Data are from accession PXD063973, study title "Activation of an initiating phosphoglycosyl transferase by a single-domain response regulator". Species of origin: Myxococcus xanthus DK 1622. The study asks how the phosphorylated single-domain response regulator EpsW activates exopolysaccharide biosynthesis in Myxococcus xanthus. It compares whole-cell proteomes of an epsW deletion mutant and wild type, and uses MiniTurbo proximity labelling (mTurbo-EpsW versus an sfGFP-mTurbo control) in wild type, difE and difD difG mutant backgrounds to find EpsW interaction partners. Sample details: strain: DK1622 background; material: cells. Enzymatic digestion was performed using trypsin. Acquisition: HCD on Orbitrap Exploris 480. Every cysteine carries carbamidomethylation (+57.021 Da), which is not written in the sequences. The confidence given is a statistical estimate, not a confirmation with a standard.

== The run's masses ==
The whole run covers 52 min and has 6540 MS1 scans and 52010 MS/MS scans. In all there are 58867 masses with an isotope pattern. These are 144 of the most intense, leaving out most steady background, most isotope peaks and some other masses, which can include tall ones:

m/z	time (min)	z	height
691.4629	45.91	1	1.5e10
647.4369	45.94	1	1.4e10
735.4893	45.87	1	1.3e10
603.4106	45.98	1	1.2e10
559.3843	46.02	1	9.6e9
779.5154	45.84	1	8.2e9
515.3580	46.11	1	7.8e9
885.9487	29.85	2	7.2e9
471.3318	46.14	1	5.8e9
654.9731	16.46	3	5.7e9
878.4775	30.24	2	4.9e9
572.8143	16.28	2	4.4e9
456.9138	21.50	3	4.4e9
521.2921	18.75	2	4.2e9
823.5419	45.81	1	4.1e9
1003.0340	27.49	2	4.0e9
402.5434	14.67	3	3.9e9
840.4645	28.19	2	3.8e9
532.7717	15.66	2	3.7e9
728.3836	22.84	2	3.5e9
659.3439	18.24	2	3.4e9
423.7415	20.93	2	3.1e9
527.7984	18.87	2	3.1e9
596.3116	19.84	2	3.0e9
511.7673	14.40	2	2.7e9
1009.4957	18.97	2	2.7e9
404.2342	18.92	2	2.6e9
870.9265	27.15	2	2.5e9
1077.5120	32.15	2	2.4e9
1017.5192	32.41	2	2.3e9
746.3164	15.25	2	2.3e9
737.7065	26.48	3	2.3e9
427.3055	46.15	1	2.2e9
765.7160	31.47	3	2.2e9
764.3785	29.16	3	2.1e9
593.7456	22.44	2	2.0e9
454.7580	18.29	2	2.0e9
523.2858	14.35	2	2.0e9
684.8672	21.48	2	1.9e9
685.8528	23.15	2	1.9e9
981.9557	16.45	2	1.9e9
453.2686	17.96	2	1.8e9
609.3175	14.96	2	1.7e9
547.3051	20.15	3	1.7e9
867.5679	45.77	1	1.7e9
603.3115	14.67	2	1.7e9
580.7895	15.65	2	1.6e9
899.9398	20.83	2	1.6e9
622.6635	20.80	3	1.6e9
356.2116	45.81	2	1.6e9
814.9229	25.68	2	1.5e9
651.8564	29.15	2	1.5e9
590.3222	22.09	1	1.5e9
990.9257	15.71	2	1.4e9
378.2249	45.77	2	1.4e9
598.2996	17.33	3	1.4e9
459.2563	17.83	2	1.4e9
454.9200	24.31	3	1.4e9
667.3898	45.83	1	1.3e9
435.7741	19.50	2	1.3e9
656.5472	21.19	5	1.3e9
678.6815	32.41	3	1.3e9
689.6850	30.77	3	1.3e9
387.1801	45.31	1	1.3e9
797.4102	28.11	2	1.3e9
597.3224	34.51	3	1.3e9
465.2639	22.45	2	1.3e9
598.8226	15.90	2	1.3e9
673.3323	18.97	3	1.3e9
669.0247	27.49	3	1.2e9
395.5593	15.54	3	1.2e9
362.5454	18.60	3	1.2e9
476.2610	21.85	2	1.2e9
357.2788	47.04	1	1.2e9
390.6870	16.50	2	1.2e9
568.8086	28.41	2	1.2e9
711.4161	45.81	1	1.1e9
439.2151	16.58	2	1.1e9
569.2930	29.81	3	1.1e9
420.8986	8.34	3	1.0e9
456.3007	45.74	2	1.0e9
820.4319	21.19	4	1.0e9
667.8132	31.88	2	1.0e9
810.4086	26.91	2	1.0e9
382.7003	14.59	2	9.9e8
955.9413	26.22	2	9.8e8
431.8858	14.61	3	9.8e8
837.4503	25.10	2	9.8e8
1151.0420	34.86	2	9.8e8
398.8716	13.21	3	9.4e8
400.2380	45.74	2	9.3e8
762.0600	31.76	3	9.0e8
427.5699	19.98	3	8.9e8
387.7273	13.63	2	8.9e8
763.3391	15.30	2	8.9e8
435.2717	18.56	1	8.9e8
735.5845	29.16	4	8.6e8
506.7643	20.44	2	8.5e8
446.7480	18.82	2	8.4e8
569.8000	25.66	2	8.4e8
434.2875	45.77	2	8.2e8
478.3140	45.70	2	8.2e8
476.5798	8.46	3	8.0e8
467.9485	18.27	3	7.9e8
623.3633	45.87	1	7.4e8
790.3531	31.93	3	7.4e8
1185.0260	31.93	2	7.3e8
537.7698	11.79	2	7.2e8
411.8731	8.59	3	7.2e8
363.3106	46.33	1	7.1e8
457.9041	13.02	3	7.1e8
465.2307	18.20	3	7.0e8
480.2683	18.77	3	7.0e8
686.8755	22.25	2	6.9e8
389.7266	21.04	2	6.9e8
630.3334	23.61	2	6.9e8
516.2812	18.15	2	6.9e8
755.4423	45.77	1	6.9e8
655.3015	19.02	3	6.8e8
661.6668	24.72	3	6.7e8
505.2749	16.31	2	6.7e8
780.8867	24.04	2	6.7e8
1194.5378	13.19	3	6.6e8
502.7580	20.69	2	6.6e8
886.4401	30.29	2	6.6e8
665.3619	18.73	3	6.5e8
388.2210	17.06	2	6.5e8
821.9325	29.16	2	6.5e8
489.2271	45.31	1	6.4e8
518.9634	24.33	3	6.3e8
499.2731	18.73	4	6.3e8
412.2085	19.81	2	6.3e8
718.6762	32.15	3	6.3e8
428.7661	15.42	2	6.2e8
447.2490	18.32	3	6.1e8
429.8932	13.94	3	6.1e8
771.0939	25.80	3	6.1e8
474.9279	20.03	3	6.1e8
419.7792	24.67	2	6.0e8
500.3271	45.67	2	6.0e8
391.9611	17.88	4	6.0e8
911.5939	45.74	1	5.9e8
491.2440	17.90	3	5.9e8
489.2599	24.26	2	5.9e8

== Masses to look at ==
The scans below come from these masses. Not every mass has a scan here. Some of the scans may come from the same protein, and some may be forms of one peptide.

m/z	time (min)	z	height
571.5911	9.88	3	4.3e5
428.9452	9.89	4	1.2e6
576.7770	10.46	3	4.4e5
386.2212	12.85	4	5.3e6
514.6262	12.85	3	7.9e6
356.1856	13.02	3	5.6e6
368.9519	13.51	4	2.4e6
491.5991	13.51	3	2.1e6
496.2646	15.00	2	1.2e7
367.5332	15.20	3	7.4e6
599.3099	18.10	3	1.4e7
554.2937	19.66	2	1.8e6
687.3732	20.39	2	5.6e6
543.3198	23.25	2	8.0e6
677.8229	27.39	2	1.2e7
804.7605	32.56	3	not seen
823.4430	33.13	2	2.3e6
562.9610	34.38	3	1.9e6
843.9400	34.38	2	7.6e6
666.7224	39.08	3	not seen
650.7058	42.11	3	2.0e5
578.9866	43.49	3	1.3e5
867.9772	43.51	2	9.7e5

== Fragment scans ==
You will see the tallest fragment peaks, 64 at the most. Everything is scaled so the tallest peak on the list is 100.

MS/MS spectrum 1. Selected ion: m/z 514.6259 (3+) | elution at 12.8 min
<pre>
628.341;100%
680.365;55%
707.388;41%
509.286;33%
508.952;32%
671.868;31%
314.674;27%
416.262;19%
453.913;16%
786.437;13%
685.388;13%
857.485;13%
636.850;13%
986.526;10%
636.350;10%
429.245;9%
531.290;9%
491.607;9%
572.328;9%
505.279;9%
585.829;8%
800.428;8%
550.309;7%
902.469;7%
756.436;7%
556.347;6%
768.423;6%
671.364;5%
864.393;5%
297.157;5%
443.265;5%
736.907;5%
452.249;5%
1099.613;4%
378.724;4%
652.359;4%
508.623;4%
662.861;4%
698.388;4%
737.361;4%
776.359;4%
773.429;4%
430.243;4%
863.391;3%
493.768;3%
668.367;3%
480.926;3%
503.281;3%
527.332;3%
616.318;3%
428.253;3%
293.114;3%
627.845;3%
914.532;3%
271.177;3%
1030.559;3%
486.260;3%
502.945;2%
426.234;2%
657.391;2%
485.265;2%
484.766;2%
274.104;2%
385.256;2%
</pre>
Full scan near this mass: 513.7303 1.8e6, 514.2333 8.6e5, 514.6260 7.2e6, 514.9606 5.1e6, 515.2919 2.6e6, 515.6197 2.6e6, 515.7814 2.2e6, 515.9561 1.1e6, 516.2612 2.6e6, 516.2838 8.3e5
Assigned peaks: 416.26 y4, 531.29 y5 +D, 628.34 y6 +P, 314.67 y6 2+, 756.44 y7 +K, 378.72 y7 2+, 857.49 y8 +T, 429.25 y8 2+, 986.53 y9 +E, 493.77 y9 2+, 1099.61 y10 +L, 550.31 y10 2+, 585.83 y11 2+ +A, 636.35 y12 2+ +T, 671.87 y13 2+ +A, 707.39 y14 2+ +A, 271.18 b3 +KAA, 443.27 b5 +TA, 556.35 b6 +L, 685.39 b7 +E, 786.44 b8 +T, 914.53 b9 +K, 484.77 y9-H2O 2+, 627.85 y12-NH3 2+, 662.86 y13-H2O 2+, 698.39 y14-H2O 2+, 426.23 b5-NH3, 668.37 b7-NH3, 768.42 b8-H2O, 657.39 a7, 508.62 p-H2O 3+, 508.95 p-NH3 3+, 485.27 y9-H2O 2+ isotope, 509.29 p-NH3 3+ isotope, 636.85 y12 2+ isotope
First choice: KAATALETKPDGLAR
P(correct): 99%
Close rivals: none
Protein: Uncharacterized protein (MXAN_4180, Q1D4R8)

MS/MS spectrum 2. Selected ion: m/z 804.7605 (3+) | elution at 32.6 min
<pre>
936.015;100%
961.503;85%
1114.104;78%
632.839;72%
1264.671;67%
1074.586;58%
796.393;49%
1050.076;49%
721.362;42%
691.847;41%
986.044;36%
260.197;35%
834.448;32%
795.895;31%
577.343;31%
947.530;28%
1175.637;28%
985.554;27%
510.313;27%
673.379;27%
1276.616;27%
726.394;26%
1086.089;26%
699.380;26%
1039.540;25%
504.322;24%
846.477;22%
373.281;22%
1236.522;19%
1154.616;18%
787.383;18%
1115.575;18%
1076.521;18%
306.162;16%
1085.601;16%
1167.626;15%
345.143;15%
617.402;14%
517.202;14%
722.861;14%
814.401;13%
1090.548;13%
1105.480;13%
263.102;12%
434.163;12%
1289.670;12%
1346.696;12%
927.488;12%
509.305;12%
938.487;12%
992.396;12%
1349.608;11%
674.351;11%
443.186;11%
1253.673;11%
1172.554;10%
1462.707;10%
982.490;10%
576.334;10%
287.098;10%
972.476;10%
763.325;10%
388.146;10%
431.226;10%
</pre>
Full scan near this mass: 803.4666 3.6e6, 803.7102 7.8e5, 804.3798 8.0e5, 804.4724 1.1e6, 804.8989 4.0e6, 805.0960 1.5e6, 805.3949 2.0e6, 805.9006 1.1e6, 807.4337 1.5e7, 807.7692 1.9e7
Assigned peaks: 936.02 y16 2+, 985.55 y17 2+ +V, 1050.08 y18 2+ +E, 1085.60 y19 2+ +A, 1114.10 y20 2+ +G, 443.19 b5
First choice: NAGAEVPYTILRPDRIPCGITV
P(correct): 60%
Close rivals: none
Protein: Lipoxygenase family protein (MXAN_1744, Q1DBH9), if the peptide is right

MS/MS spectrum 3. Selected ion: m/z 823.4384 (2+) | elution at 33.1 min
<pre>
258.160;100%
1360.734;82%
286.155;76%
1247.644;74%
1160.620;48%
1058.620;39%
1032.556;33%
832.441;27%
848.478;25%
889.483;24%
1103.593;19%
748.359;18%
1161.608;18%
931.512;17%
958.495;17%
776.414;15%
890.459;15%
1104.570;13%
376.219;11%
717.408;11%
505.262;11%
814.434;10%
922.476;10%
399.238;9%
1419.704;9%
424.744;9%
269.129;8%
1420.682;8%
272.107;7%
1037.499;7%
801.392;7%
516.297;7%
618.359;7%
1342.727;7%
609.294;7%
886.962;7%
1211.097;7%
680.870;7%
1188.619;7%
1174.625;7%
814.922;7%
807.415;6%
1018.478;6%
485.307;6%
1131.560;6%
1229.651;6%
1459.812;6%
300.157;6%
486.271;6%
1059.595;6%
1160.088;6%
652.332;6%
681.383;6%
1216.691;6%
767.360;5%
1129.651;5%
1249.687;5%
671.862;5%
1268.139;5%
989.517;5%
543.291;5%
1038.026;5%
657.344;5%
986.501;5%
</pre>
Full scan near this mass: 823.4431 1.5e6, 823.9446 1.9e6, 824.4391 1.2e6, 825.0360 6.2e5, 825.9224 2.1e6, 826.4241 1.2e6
Assigned peaks: 376.22 y4, 505.26 y5 +E, 717.41 y7 +VL, 832.44 y8 +D, 931.51 y9 +V, 1032.56 y10 +T, 1103.59 y11 +A, 1160.62 y12 +G, 1247.64 y13 +S, 1360.73 y14 +L, 680.87 y14 2+, 1459.81 y15 +V, 286.16 b2 +WV, 399.24 b3 +L, 486.27 b4 +S, 543.29 b5 +G, 1342.73 y14-H2O, 671.86 y14-H2O 2+, 258.16 a2, 814.92 p-NH3 2+, 300.16 int LEG
First choice: WVLSGATVDVLEGTAK
P(correct): 90%
Close rivals: none
Protein: Lipoxygenase family protein (MXAN_1744, Q1DBH9)

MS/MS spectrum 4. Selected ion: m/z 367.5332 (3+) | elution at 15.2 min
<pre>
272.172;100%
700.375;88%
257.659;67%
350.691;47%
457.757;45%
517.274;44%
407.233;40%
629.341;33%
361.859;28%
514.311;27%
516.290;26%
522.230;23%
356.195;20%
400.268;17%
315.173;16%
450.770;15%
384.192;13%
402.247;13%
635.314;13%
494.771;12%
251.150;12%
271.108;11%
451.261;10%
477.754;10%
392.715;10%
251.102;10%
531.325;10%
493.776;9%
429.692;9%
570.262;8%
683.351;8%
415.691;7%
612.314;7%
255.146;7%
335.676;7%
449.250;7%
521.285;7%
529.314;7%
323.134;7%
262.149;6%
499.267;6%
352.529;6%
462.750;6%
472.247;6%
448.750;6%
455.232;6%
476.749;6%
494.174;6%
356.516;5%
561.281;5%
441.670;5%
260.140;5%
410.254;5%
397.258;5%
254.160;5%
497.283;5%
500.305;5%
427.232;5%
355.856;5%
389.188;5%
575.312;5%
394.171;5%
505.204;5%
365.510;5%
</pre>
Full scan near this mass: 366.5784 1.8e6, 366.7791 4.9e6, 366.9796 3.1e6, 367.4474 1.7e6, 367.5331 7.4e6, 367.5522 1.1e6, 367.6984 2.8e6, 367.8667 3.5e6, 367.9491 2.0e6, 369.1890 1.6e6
Assigned peaks: 272.17 y2 +PR, 400.27 y3 +K, 514.31 y4 +N, 257.66 y4 2+, 629.34 y5 +D, 315.17 y5 2+, 700.38 y6 +A, 350.69 y6 2+, 407.23 y7 2+ +L, 457.76 y8 2+ +T, 254.16 y2-H2O, 255.15 y2-NH3, 497.28 y4-NH3, 612.31 y5-NH3, 683.35 y6-NH3, 448.75 y8-H2O 2+, 455.23 b8-NH3 2+, 260.14 a2, 361.86 p-NH3 3+
First choice: WTLADNKPR
P(correct): 99%
Close rivals: none
Protein: Lipoxygenase family protein (MXAN_1744, Q1DBH9)

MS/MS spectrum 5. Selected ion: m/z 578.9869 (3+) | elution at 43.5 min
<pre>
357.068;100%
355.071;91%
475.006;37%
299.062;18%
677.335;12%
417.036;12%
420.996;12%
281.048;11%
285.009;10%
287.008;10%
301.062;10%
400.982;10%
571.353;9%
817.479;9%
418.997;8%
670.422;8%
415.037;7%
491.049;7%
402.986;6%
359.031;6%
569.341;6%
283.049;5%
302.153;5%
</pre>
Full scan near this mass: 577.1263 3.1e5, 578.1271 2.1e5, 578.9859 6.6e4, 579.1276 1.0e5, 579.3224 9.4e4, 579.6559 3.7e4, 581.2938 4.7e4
Assigned peaks: 571.35 y5, 670.42 y6 +V, 817.48 y7 +F, 677.34 b6
First choice: LFDPGFLQFVVLDPK
P(correct): 90%
Close rivals: none
Protein: Uncharacterized protein (MXAN_4180, Q1D4R8)

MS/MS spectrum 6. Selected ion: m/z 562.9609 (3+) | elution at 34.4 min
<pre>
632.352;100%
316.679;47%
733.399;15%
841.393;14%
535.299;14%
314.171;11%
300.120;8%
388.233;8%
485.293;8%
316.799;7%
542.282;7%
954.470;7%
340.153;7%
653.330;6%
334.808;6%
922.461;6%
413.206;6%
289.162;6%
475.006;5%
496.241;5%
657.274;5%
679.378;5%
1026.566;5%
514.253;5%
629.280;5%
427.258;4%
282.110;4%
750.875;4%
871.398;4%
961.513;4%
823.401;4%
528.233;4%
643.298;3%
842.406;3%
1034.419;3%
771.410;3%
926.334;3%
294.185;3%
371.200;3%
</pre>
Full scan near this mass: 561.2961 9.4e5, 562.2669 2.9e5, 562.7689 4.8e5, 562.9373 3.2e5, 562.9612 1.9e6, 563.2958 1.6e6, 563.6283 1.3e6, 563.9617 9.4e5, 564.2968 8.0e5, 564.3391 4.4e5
Assigned peaks: 289.16 y2 +NR, 388.23 y3 +V, 535.30 y4 +F, 632.35 y5 +P, 316.68 y5 2+, 733.40 y6 +T, 961.51 y8 +DL, 314.17 b3 +AIE, 427.26 b4 +L, 542.28 b5 +D, 841.39 b8 +PSD, 954.47 b9 +L, 371.20 y3-NH3, 282.11 int DPS-H2O, 300.12 int DPS, 413.21 int LDPS, 514.25 int PSDLT
First choice: AIELDPSDLTPFVNR
P(correct): 99%
Close rivals: none
Protein: Tetratricopeptide repeat protein (MXAN_2461, Q1D9J2)

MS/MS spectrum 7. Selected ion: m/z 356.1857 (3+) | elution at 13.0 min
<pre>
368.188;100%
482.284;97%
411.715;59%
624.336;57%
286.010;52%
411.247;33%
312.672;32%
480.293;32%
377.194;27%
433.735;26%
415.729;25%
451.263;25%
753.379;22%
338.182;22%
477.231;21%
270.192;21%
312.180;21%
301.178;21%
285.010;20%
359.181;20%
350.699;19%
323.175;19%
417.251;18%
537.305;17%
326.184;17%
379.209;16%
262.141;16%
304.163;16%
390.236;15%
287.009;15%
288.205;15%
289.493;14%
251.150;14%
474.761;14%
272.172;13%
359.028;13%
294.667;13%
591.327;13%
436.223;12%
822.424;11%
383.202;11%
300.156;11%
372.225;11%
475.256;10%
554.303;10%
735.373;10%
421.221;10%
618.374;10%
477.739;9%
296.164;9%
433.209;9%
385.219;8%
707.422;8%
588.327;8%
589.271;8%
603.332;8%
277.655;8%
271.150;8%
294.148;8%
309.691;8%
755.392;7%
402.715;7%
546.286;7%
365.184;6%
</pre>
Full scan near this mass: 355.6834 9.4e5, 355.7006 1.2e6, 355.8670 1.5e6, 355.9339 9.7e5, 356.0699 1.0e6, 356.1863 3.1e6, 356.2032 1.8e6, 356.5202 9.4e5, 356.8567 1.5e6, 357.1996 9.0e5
Assigned peaks: 288.21 y2 +LR, 417.25 y3 +E, 554.30 y4 +H, 277.66 y4 2+, 326.18 y5 2+ +P, 383.20 y7 2+ +GG, 822.42 y8 +G, 411.72 y8 2+, 477.23 y9 2+ +M, 359.18 b4, 270.19 y2-H2O, 402.72 y8-H2O 2+
First choice: LMGGGPHELR
P(correct): 98%
Close rivals: none
Protein: ADP-ribosylglycohydrolase family protein (MXAN_4452, Q1D400)
Probably mixed in: EALESFKDK (3+, m/z 356.19): 262.14 y2, 390.24 y3, 537.31 y4, 624.34 y5, 753.38 y6

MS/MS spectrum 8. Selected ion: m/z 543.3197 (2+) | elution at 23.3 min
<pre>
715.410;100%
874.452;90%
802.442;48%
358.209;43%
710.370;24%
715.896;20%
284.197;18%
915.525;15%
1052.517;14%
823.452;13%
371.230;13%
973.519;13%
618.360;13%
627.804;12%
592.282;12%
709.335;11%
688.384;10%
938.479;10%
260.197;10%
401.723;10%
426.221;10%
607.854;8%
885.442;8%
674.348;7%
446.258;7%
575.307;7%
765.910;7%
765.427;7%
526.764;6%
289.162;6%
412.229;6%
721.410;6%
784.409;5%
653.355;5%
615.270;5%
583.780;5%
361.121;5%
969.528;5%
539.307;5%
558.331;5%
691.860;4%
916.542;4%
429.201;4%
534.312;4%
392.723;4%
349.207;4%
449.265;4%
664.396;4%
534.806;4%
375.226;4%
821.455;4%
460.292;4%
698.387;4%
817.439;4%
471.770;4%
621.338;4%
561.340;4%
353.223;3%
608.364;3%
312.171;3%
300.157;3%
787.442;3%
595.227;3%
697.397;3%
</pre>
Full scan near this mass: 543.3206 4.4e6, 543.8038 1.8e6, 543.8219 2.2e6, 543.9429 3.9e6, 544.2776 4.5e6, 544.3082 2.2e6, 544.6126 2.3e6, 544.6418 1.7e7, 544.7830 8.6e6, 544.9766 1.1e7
Assigned peaks: 460.29 y4, 561.34 y5 +T, 618.36 y6 +G, 715.41 y7 +P, 358.21 y7 2+, 802.44 y8 +S, 401.72 y8 2+, 915.53 y9 +L, 284.20 b3 +GLL, 371.23 b4 +S, 697.40 y7-H2O, 698.39 y7-NH3, 349.21 y7-H2O 2+, 392.72 y8-H2O 2+, 449.27 y9-H2O 2+, 353.22 b4-H2O, 534.31 p-H2O 2+, 534.81 p-NH3 2+
First choice: GLLSPGTTLAR
P(correct): 99%
Close rivals: none
Protein: Lipoxygenase family protein (MXAN_1744, Q1DBH9)
Probably mixed in: LVGEIEADLK (2+, m/z 543.81): 260.20 y2, 375.23 y3, 446.26 y4, 575.31 y5, 688.38 y6, 874.45 y8, 973.52 y9

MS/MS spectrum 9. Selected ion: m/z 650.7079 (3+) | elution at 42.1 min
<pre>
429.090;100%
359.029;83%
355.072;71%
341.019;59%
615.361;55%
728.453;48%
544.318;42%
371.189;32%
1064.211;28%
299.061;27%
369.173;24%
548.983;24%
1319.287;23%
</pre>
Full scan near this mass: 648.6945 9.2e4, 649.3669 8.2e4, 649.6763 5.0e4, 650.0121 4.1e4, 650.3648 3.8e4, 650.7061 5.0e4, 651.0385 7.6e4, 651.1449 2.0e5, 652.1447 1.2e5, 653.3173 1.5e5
Assigned peaks: 544.32 y6, 615.36 y7 +A, 728.45 y8 +L, 371.19 b4
First choice: AADLIPAAESGLLLAGAALGR
P(correct): 60%
Close rivals: none
Protein: ADP-ribosylglycohydrolase family protein (MXAN_4452, Q1D400), if the peptide is right

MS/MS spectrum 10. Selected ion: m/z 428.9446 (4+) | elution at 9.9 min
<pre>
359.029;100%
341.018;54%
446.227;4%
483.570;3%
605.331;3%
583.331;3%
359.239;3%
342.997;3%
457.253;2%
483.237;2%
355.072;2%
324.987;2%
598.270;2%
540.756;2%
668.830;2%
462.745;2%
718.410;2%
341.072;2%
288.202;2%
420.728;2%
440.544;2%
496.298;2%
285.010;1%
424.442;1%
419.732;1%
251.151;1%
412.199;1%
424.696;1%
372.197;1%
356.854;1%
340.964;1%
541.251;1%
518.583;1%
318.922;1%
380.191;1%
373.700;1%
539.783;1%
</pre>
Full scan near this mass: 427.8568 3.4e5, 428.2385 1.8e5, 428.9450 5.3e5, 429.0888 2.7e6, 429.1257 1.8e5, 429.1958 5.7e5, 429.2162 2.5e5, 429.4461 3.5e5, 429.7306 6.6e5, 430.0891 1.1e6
Assigned peaks: 288.20 y2 +LR, 359.24 y3 +A, 496.30 y4 +H, 583.33 y5 +S, 539.78 y9 2+, 668.83 y12 2+ +GNS, 446.23 y12 3+, 424.44 p-H2O 4+, 424.70 p-H2O 4+ isotope
First choice: CSEGNSHQMVSHALR
P(correct): 90%
Close rivals: none
Protein: Lipoxygenase family protein (MXAN_1744, Q1DBH9)

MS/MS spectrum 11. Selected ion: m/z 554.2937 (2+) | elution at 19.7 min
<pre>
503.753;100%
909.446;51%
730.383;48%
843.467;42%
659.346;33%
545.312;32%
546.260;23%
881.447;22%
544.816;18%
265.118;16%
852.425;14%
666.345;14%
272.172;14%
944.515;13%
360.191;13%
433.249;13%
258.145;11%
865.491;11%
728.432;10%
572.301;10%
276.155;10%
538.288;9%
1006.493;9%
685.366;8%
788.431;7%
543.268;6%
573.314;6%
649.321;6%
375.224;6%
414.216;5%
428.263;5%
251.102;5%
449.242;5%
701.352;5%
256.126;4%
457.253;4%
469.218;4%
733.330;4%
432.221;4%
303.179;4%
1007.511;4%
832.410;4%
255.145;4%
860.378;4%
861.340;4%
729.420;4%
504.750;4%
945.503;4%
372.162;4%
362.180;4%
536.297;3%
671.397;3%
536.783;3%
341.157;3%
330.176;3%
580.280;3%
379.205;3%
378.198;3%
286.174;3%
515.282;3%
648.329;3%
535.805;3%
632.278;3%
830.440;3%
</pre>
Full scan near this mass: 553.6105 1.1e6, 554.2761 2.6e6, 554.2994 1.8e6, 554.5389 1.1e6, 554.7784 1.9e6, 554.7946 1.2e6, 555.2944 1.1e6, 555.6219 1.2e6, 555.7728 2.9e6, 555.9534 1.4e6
Assigned peaks: 303.18 y3 +GAR, 432.22 y4 +E, 546.26 y5 +N, 659.35 y6 +I, 330.18 y6 2+, 730.38 y7 +A, 843.47 y8 +L, 944.52 y9 +T, 265.12 b2 +YT, 378.20 b3 +L, 449.24 b4 +A, 414.22 y4-H2O, 360.19 b3-H2O, 286.17 int TLA
First choice: YTLAINEGAR
P(correct): 99%
Close rivals: none
Protein: Lipoxygenase family protein (MXAN_1744, Q1DBH9)
Probably mixed in: TPGWQYVEK (2+, m/z 554.28): 276.16 y2, 375.22 y3, 538.29 y4, 666.35 y5, 733.33 b6, 852.43 y6, 909.45 y7, 1006.49 y8

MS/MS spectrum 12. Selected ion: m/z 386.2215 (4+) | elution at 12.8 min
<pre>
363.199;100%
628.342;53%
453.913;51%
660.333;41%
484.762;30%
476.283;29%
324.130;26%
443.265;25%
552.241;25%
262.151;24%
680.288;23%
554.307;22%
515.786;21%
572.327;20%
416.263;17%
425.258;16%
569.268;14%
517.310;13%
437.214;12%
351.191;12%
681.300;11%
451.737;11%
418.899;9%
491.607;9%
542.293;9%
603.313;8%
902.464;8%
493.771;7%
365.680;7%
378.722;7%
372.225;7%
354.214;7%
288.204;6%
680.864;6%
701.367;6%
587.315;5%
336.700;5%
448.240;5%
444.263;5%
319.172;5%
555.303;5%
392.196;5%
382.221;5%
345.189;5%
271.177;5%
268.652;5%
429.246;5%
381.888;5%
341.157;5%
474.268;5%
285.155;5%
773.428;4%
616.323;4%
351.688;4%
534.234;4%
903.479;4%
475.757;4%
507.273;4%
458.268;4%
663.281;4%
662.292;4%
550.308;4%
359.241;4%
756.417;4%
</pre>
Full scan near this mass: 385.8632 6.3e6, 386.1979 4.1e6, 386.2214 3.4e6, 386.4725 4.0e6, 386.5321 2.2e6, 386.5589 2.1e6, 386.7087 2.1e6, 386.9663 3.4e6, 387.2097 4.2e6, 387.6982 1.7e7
The same neutral mass as scan 1, at another charge and at about the same time. The peaks in common include that scan's b3, b5, y4, y6, y7 2+, y8 2+, y9 2+ and y10 2+.
Assigned peaks: 359.24 y3 +LAR, 416.26 y4 +G, 628.34 y6 +PD, 378.72 y7 2+ +K, 429.25 y8 2+ +T, 493.77 y9 2+ +E, 550.31 y10 2+ +L, 271.18 b3 +KAA, 372.23 b4 +T, 443.27 b5 +A, 484.76 y9-H2O 2+, 354.21 b4-H2O
First choice: KAATALETKPDGLAR
P(correct): 99%
Close rivals: none
Protein: Uncharacterized protein (MXAN_4180, Q1D4R8)
Probably mixed in: GHEIDQLTSR (3+, m/z 385.86): 262.15 y2, 324.13 b3, 363.20 y3, 437.21 b4, 476.28 y4, 552.24 b5

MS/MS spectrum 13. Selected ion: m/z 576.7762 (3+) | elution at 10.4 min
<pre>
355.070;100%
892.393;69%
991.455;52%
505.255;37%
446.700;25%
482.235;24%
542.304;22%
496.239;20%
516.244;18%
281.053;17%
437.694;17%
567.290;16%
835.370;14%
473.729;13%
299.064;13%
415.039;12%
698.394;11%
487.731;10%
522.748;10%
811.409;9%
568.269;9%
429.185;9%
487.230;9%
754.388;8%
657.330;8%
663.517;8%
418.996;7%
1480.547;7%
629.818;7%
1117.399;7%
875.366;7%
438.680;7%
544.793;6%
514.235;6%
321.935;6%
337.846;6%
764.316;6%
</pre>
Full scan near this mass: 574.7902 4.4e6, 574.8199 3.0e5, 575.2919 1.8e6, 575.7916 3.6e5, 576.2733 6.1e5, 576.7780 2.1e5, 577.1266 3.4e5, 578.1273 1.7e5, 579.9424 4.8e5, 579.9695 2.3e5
Assigned peaks: none made
First choice: no peptide assigned

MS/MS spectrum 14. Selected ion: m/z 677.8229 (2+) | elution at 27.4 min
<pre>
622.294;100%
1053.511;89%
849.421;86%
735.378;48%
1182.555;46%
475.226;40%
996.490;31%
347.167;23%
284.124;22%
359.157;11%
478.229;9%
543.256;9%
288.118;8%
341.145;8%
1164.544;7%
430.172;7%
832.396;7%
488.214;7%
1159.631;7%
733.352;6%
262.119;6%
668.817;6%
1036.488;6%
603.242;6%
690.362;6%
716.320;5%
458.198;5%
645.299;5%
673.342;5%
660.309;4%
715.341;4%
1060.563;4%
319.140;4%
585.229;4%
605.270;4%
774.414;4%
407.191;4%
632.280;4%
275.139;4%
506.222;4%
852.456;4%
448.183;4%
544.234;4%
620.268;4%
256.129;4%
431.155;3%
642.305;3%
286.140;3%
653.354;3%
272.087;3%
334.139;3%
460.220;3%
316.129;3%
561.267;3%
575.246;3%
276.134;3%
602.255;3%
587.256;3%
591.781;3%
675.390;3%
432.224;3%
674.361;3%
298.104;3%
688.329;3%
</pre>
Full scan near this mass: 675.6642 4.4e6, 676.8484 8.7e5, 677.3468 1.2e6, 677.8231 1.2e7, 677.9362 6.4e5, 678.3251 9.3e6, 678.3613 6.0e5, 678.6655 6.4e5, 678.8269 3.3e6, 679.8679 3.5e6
Assigned peaks: 347.17 y3 +DGR, 475.23 y4 +Q, 622.29 y5 +F, 735.38 y6 +L, 849.42 y7 +N, 996.49 y8 +F, 1053.51 y9 +G, 1182.56 y10 +E, 591.78 y10 2+, 642.31 y11 2+ +T, 359.16 b4, 506.22 b5 +F, 620.27 b6 +N, 733.35 b7 +L, 458.20 y4-NH3, 605.27 y5-NH3, 832.40 y7-NH3, 1036.49 y9-NH3, 1164.54 y10-H2O, 284.12 b3-H2O, 341.15 b4-H2O, 488.21 b5-H2O, 602.26 b6-H2O, 603.24 b6-NH3, 715.34 b7-H2O, 716.32 b7-NH3, 478.23 a5, 668.82 p-H2O 2+, 262.12 int FN, 276.13 int FQ, 288.12 int TEG, 316.13 int EGF-H2O, 319.14 int GFN, 334.14 int EGF, 432.22 int GFNL, 448.18 int EGFN
First choice: ATEGFNLFQDGR
P(correct): 99%
Close rivals: none
Protein: Tetratricopeptide repeat protein (MXAN_2461, Q1D9J2)

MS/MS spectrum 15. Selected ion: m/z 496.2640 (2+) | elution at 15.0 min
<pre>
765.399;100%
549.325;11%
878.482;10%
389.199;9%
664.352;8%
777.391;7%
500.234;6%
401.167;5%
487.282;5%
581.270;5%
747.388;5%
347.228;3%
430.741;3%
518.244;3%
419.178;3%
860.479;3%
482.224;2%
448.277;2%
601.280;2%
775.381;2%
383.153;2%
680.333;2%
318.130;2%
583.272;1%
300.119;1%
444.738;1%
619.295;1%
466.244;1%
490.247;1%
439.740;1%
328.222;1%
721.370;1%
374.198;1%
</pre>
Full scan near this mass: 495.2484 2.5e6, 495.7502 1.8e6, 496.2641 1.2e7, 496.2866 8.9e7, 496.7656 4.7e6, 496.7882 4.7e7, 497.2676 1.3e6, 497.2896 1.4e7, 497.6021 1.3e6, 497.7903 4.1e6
Assigned peaks: 466.24 y3 +YQR, 581.27 y4 +D, 680.33 y5 +V, 777.39 y6 +P, 389.20 y6 2+
First choice: LTPVDYQR
P(correct): 90%
Close rivals: none
Protein: Uncharacterized protein (MXAN_4180, Q1D4R8)
Probably mixed in: LITDTTVTK (2+, m/z 496.29): 328.22 b3, 347.23 y3, 448.28 y4, 549.33 y5, 664.35 y6, 765.40 y7, 878.48 y8

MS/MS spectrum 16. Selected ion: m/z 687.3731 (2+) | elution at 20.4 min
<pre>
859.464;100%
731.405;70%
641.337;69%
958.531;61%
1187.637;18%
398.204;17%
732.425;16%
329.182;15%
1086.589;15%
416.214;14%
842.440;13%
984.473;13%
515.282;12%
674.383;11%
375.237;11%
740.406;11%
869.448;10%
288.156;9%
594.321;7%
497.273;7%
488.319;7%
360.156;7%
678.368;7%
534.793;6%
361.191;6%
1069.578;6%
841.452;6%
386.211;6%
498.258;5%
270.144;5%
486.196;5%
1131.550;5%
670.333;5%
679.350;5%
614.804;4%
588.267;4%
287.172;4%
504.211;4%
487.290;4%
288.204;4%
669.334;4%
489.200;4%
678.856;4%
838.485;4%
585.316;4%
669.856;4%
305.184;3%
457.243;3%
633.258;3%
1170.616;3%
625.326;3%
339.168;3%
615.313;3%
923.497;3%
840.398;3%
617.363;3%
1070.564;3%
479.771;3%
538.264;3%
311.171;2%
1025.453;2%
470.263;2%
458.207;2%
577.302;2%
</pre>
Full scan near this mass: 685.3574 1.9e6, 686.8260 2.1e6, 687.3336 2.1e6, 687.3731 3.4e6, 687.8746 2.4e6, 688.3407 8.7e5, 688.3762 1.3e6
Assigned peaks: 288.20 y2 +LR, 375.24 y3 +S, 488.32 y4 +L, 617.36 y5 +E, 674.38 y6 +G, 731.41 y7 +G, 859.46 y8 +Q, 958.53 y9 +V, 479.77 y9 2+, 1086.59 y10 +Q, 1187.64 y11 +T, 594.32 y11 2+, 288.16 b3 +SVT, 416.21 b4 +Q, 515.28 b5 +V, 329.18 y6-NH3 2+, 841.45 y8-H2O, 842.44 y8-NH3, 534.79 y10-H2O 2+, 1170.62 y11-NH3, 585.32 y11-H2O 2+, 270.14 b3-H2O, 398.20 b4-H2O, 497.27 b5-H2O, 498.26 b5-NH3, 625.33 b6-H2O, 487.29 a5, 678.37 p-H2O 2+, 678.86 p-NH3 2+, 457.24 int TQVQ
First choice: SVTQVQGGELSLR
P(correct): 99%
Close rivals: none
Protein: Uncharacterized protein (MXAN_4180, Q1D4R8)
Probably mixed in: SGPFDEVPASPNR (2+, m/z 686.83): 504.21 b5, 641.34 y6, 740.41 y7, 869.45 y8, 984.47 y9, 1131.55 y10

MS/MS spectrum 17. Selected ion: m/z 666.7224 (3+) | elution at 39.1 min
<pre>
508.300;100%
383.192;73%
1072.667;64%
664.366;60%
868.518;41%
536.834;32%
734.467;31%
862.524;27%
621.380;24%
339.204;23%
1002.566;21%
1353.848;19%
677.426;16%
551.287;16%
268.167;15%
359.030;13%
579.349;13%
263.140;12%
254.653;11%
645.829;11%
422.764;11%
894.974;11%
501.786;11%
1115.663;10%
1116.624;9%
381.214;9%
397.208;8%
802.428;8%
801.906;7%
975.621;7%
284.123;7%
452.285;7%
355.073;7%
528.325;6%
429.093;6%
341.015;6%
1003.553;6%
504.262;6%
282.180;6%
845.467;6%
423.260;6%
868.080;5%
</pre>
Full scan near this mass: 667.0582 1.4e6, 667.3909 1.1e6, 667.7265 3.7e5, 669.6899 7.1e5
Assigned peaks: 508.30 y4, 254.65 y4 2+, 621.38 y5 +L, 734.47 y6 +L, 862.52 y7 +Q, 975.62 y8 +L, 1072.67 y9 +P, 536.83 y9 2+, 1353.85 y12 +PAL, 677.43 y12 2+, 868.52 y16 2+, 579.35 y16 3+, 263.14 b2 +VY, 423.26 y7-NH3 2+, 528.33 y9-NH3 2+, 268.17 int PGL, 282.18 int PAL, 284.12 int DPA, 339.20 int PLQ, 383.19 int PGLD, 397.21 int LDPA, 452.29 int LPLQ, 551.29 int PGLDPA
First choice: VYPGLDPALPLQLLPHVR
P(correct): 90%
Close rivals: none
Protein: asparaginase (ansA, Q1D1X2)

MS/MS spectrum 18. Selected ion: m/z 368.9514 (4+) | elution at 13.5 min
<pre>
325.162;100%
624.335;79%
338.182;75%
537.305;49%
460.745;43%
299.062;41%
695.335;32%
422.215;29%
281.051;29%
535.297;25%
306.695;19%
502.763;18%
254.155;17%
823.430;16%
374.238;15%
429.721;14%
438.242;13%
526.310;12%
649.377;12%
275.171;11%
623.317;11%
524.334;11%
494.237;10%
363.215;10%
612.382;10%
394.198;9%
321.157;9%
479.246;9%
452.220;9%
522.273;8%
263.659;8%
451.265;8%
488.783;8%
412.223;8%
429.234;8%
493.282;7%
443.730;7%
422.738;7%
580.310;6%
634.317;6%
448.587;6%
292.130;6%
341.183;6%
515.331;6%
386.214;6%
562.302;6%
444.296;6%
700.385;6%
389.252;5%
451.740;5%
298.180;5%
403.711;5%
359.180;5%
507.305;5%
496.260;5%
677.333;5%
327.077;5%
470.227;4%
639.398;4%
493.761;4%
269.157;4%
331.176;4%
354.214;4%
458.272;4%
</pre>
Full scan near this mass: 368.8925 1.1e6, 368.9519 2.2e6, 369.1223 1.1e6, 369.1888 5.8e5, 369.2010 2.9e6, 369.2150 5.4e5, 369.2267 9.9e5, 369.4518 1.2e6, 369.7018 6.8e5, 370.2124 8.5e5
Assigned peaks: 338.18 y2 +YR, 451.27 y3 +L, 580.31 y4 +E, 695.34 y5 +D, 823.43 y6 +K, 412.22 y6 2+, 460.75 y7 2+ +P, 448.59 y11 3+, 321.16 y2-NH3, 562.30 y4-H2O, 677.33 y5-H2O, 403.71 y6-NH3 2+, 451.74 y7-H2O 2+, 325.16 b3-H2O, 422.22 b4-H2O, 535.30 b5-H2O, 438.24 b8-H2O 2+, 502.76 b9-H2O 2+, 341.18 int PKD, 470.23 int PKDE
First choice: EGRPLPKDELYR
P(correct): 99%
Close rivals: none
Protein: Lipoxygenase family protein (MXAN_1744, Q1DBH9)

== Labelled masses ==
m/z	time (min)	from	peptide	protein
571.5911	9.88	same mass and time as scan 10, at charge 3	CSEGNSHQMVSHALR	Lipoxygenase family protein (Q1DBH9)
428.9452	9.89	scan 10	CSEGNSHQMVSHALR	Lipoxygenase family protein (Q1DBH9)
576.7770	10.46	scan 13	unassigned	-
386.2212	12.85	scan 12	KAATALETKPDGLAR	Uncharacterized protein (Q1D4R8)
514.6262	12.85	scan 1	KAATALETKPDGLAR	Uncharacterized protein (Q1D4R8)
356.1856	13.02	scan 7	LMGGGPHELR	ADP-ribosylglycohydrolase family protein (Q1D400)
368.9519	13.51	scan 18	EGRPLPKDELYR	Lipoxygenase family protein (Q1DBH9)
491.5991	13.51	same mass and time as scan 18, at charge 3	EGRPLPKDELYR	Lipoxygenase family protein (Q1DBH9)
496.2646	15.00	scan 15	LTPVDYQR	Uncharacterized protein (Q1D4R8)
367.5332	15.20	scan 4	WTLADNKPR	Lipoxygenase family protein (Q1DBH9)
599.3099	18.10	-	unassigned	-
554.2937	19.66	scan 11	YTLAINEGAR	Lipoxygenase family protein (Q1DBH9)
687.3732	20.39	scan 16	SVTQVQGGELSLR	Uncharacterized protein (Q1D4R8)
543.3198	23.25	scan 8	GLLSPGTTLAR	Lipoxygenase family protein (Q1DBH9)
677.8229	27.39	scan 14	ATEGFNLFQDGR	Tetratricopeptide repeat protein (Q1D9J2)
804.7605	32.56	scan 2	NAGAEVPYTILRPDRIPCGITV (uncertain)	Lipoxygenase family protein (Q1DBH9), if the peptide is right
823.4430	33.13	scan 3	WVLSGATVDVLEGTAK	Lipoxygenase family protein (Q1DBH9)
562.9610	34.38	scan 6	AIELDPSDLTPFVNR	Tetratricopeptide repeat protein (Q1D9J2)
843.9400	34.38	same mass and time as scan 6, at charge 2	AIELDPSDLTPFVNR	Tetratricopeptide repeat protein (Q1D9J2)
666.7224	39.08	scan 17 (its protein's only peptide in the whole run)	VYPGLDPALPLQLLPHVR	ansA (rests on one peptide)
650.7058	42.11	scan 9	AADLIPAAESGLLLAGAALGR (uncertain)	ADP-ribosylglycohydrolase family protein (Q1D400), if the peptide is right
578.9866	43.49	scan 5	LFDPGFLQFVVLDPK	Uncharacterized protein (Q1D4R8)
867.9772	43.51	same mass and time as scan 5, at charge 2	LFDPGFLQFVVLDPK	Uncharacterized protein (Q1D4R8)

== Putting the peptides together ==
- Scans 1, 5, 12, 15 and 16: 4 peptides of Uncharacterized protein (MXAN_4180, Q1D4R8). These scans cover residues 209-246 and 454-466 of its 494 residues.
- Scans 3, 4, 8, 10, 11 and 18: 6 peptides of Lipoxygenase family protein (MXAN_1744, Q1DBH9). These scans cover residues 101-116, 160-171, 260-270, 355-369, 401-410 and 444-452 of its 675 residues. Scan 2 may belong here too.
- Scans 6 and 14: 2 peptides of Tetratricopeptide repeat protein (MXAN_2461, Q1D9J2). These scans cover residues 102-113 and 158-172 of its 230 residues.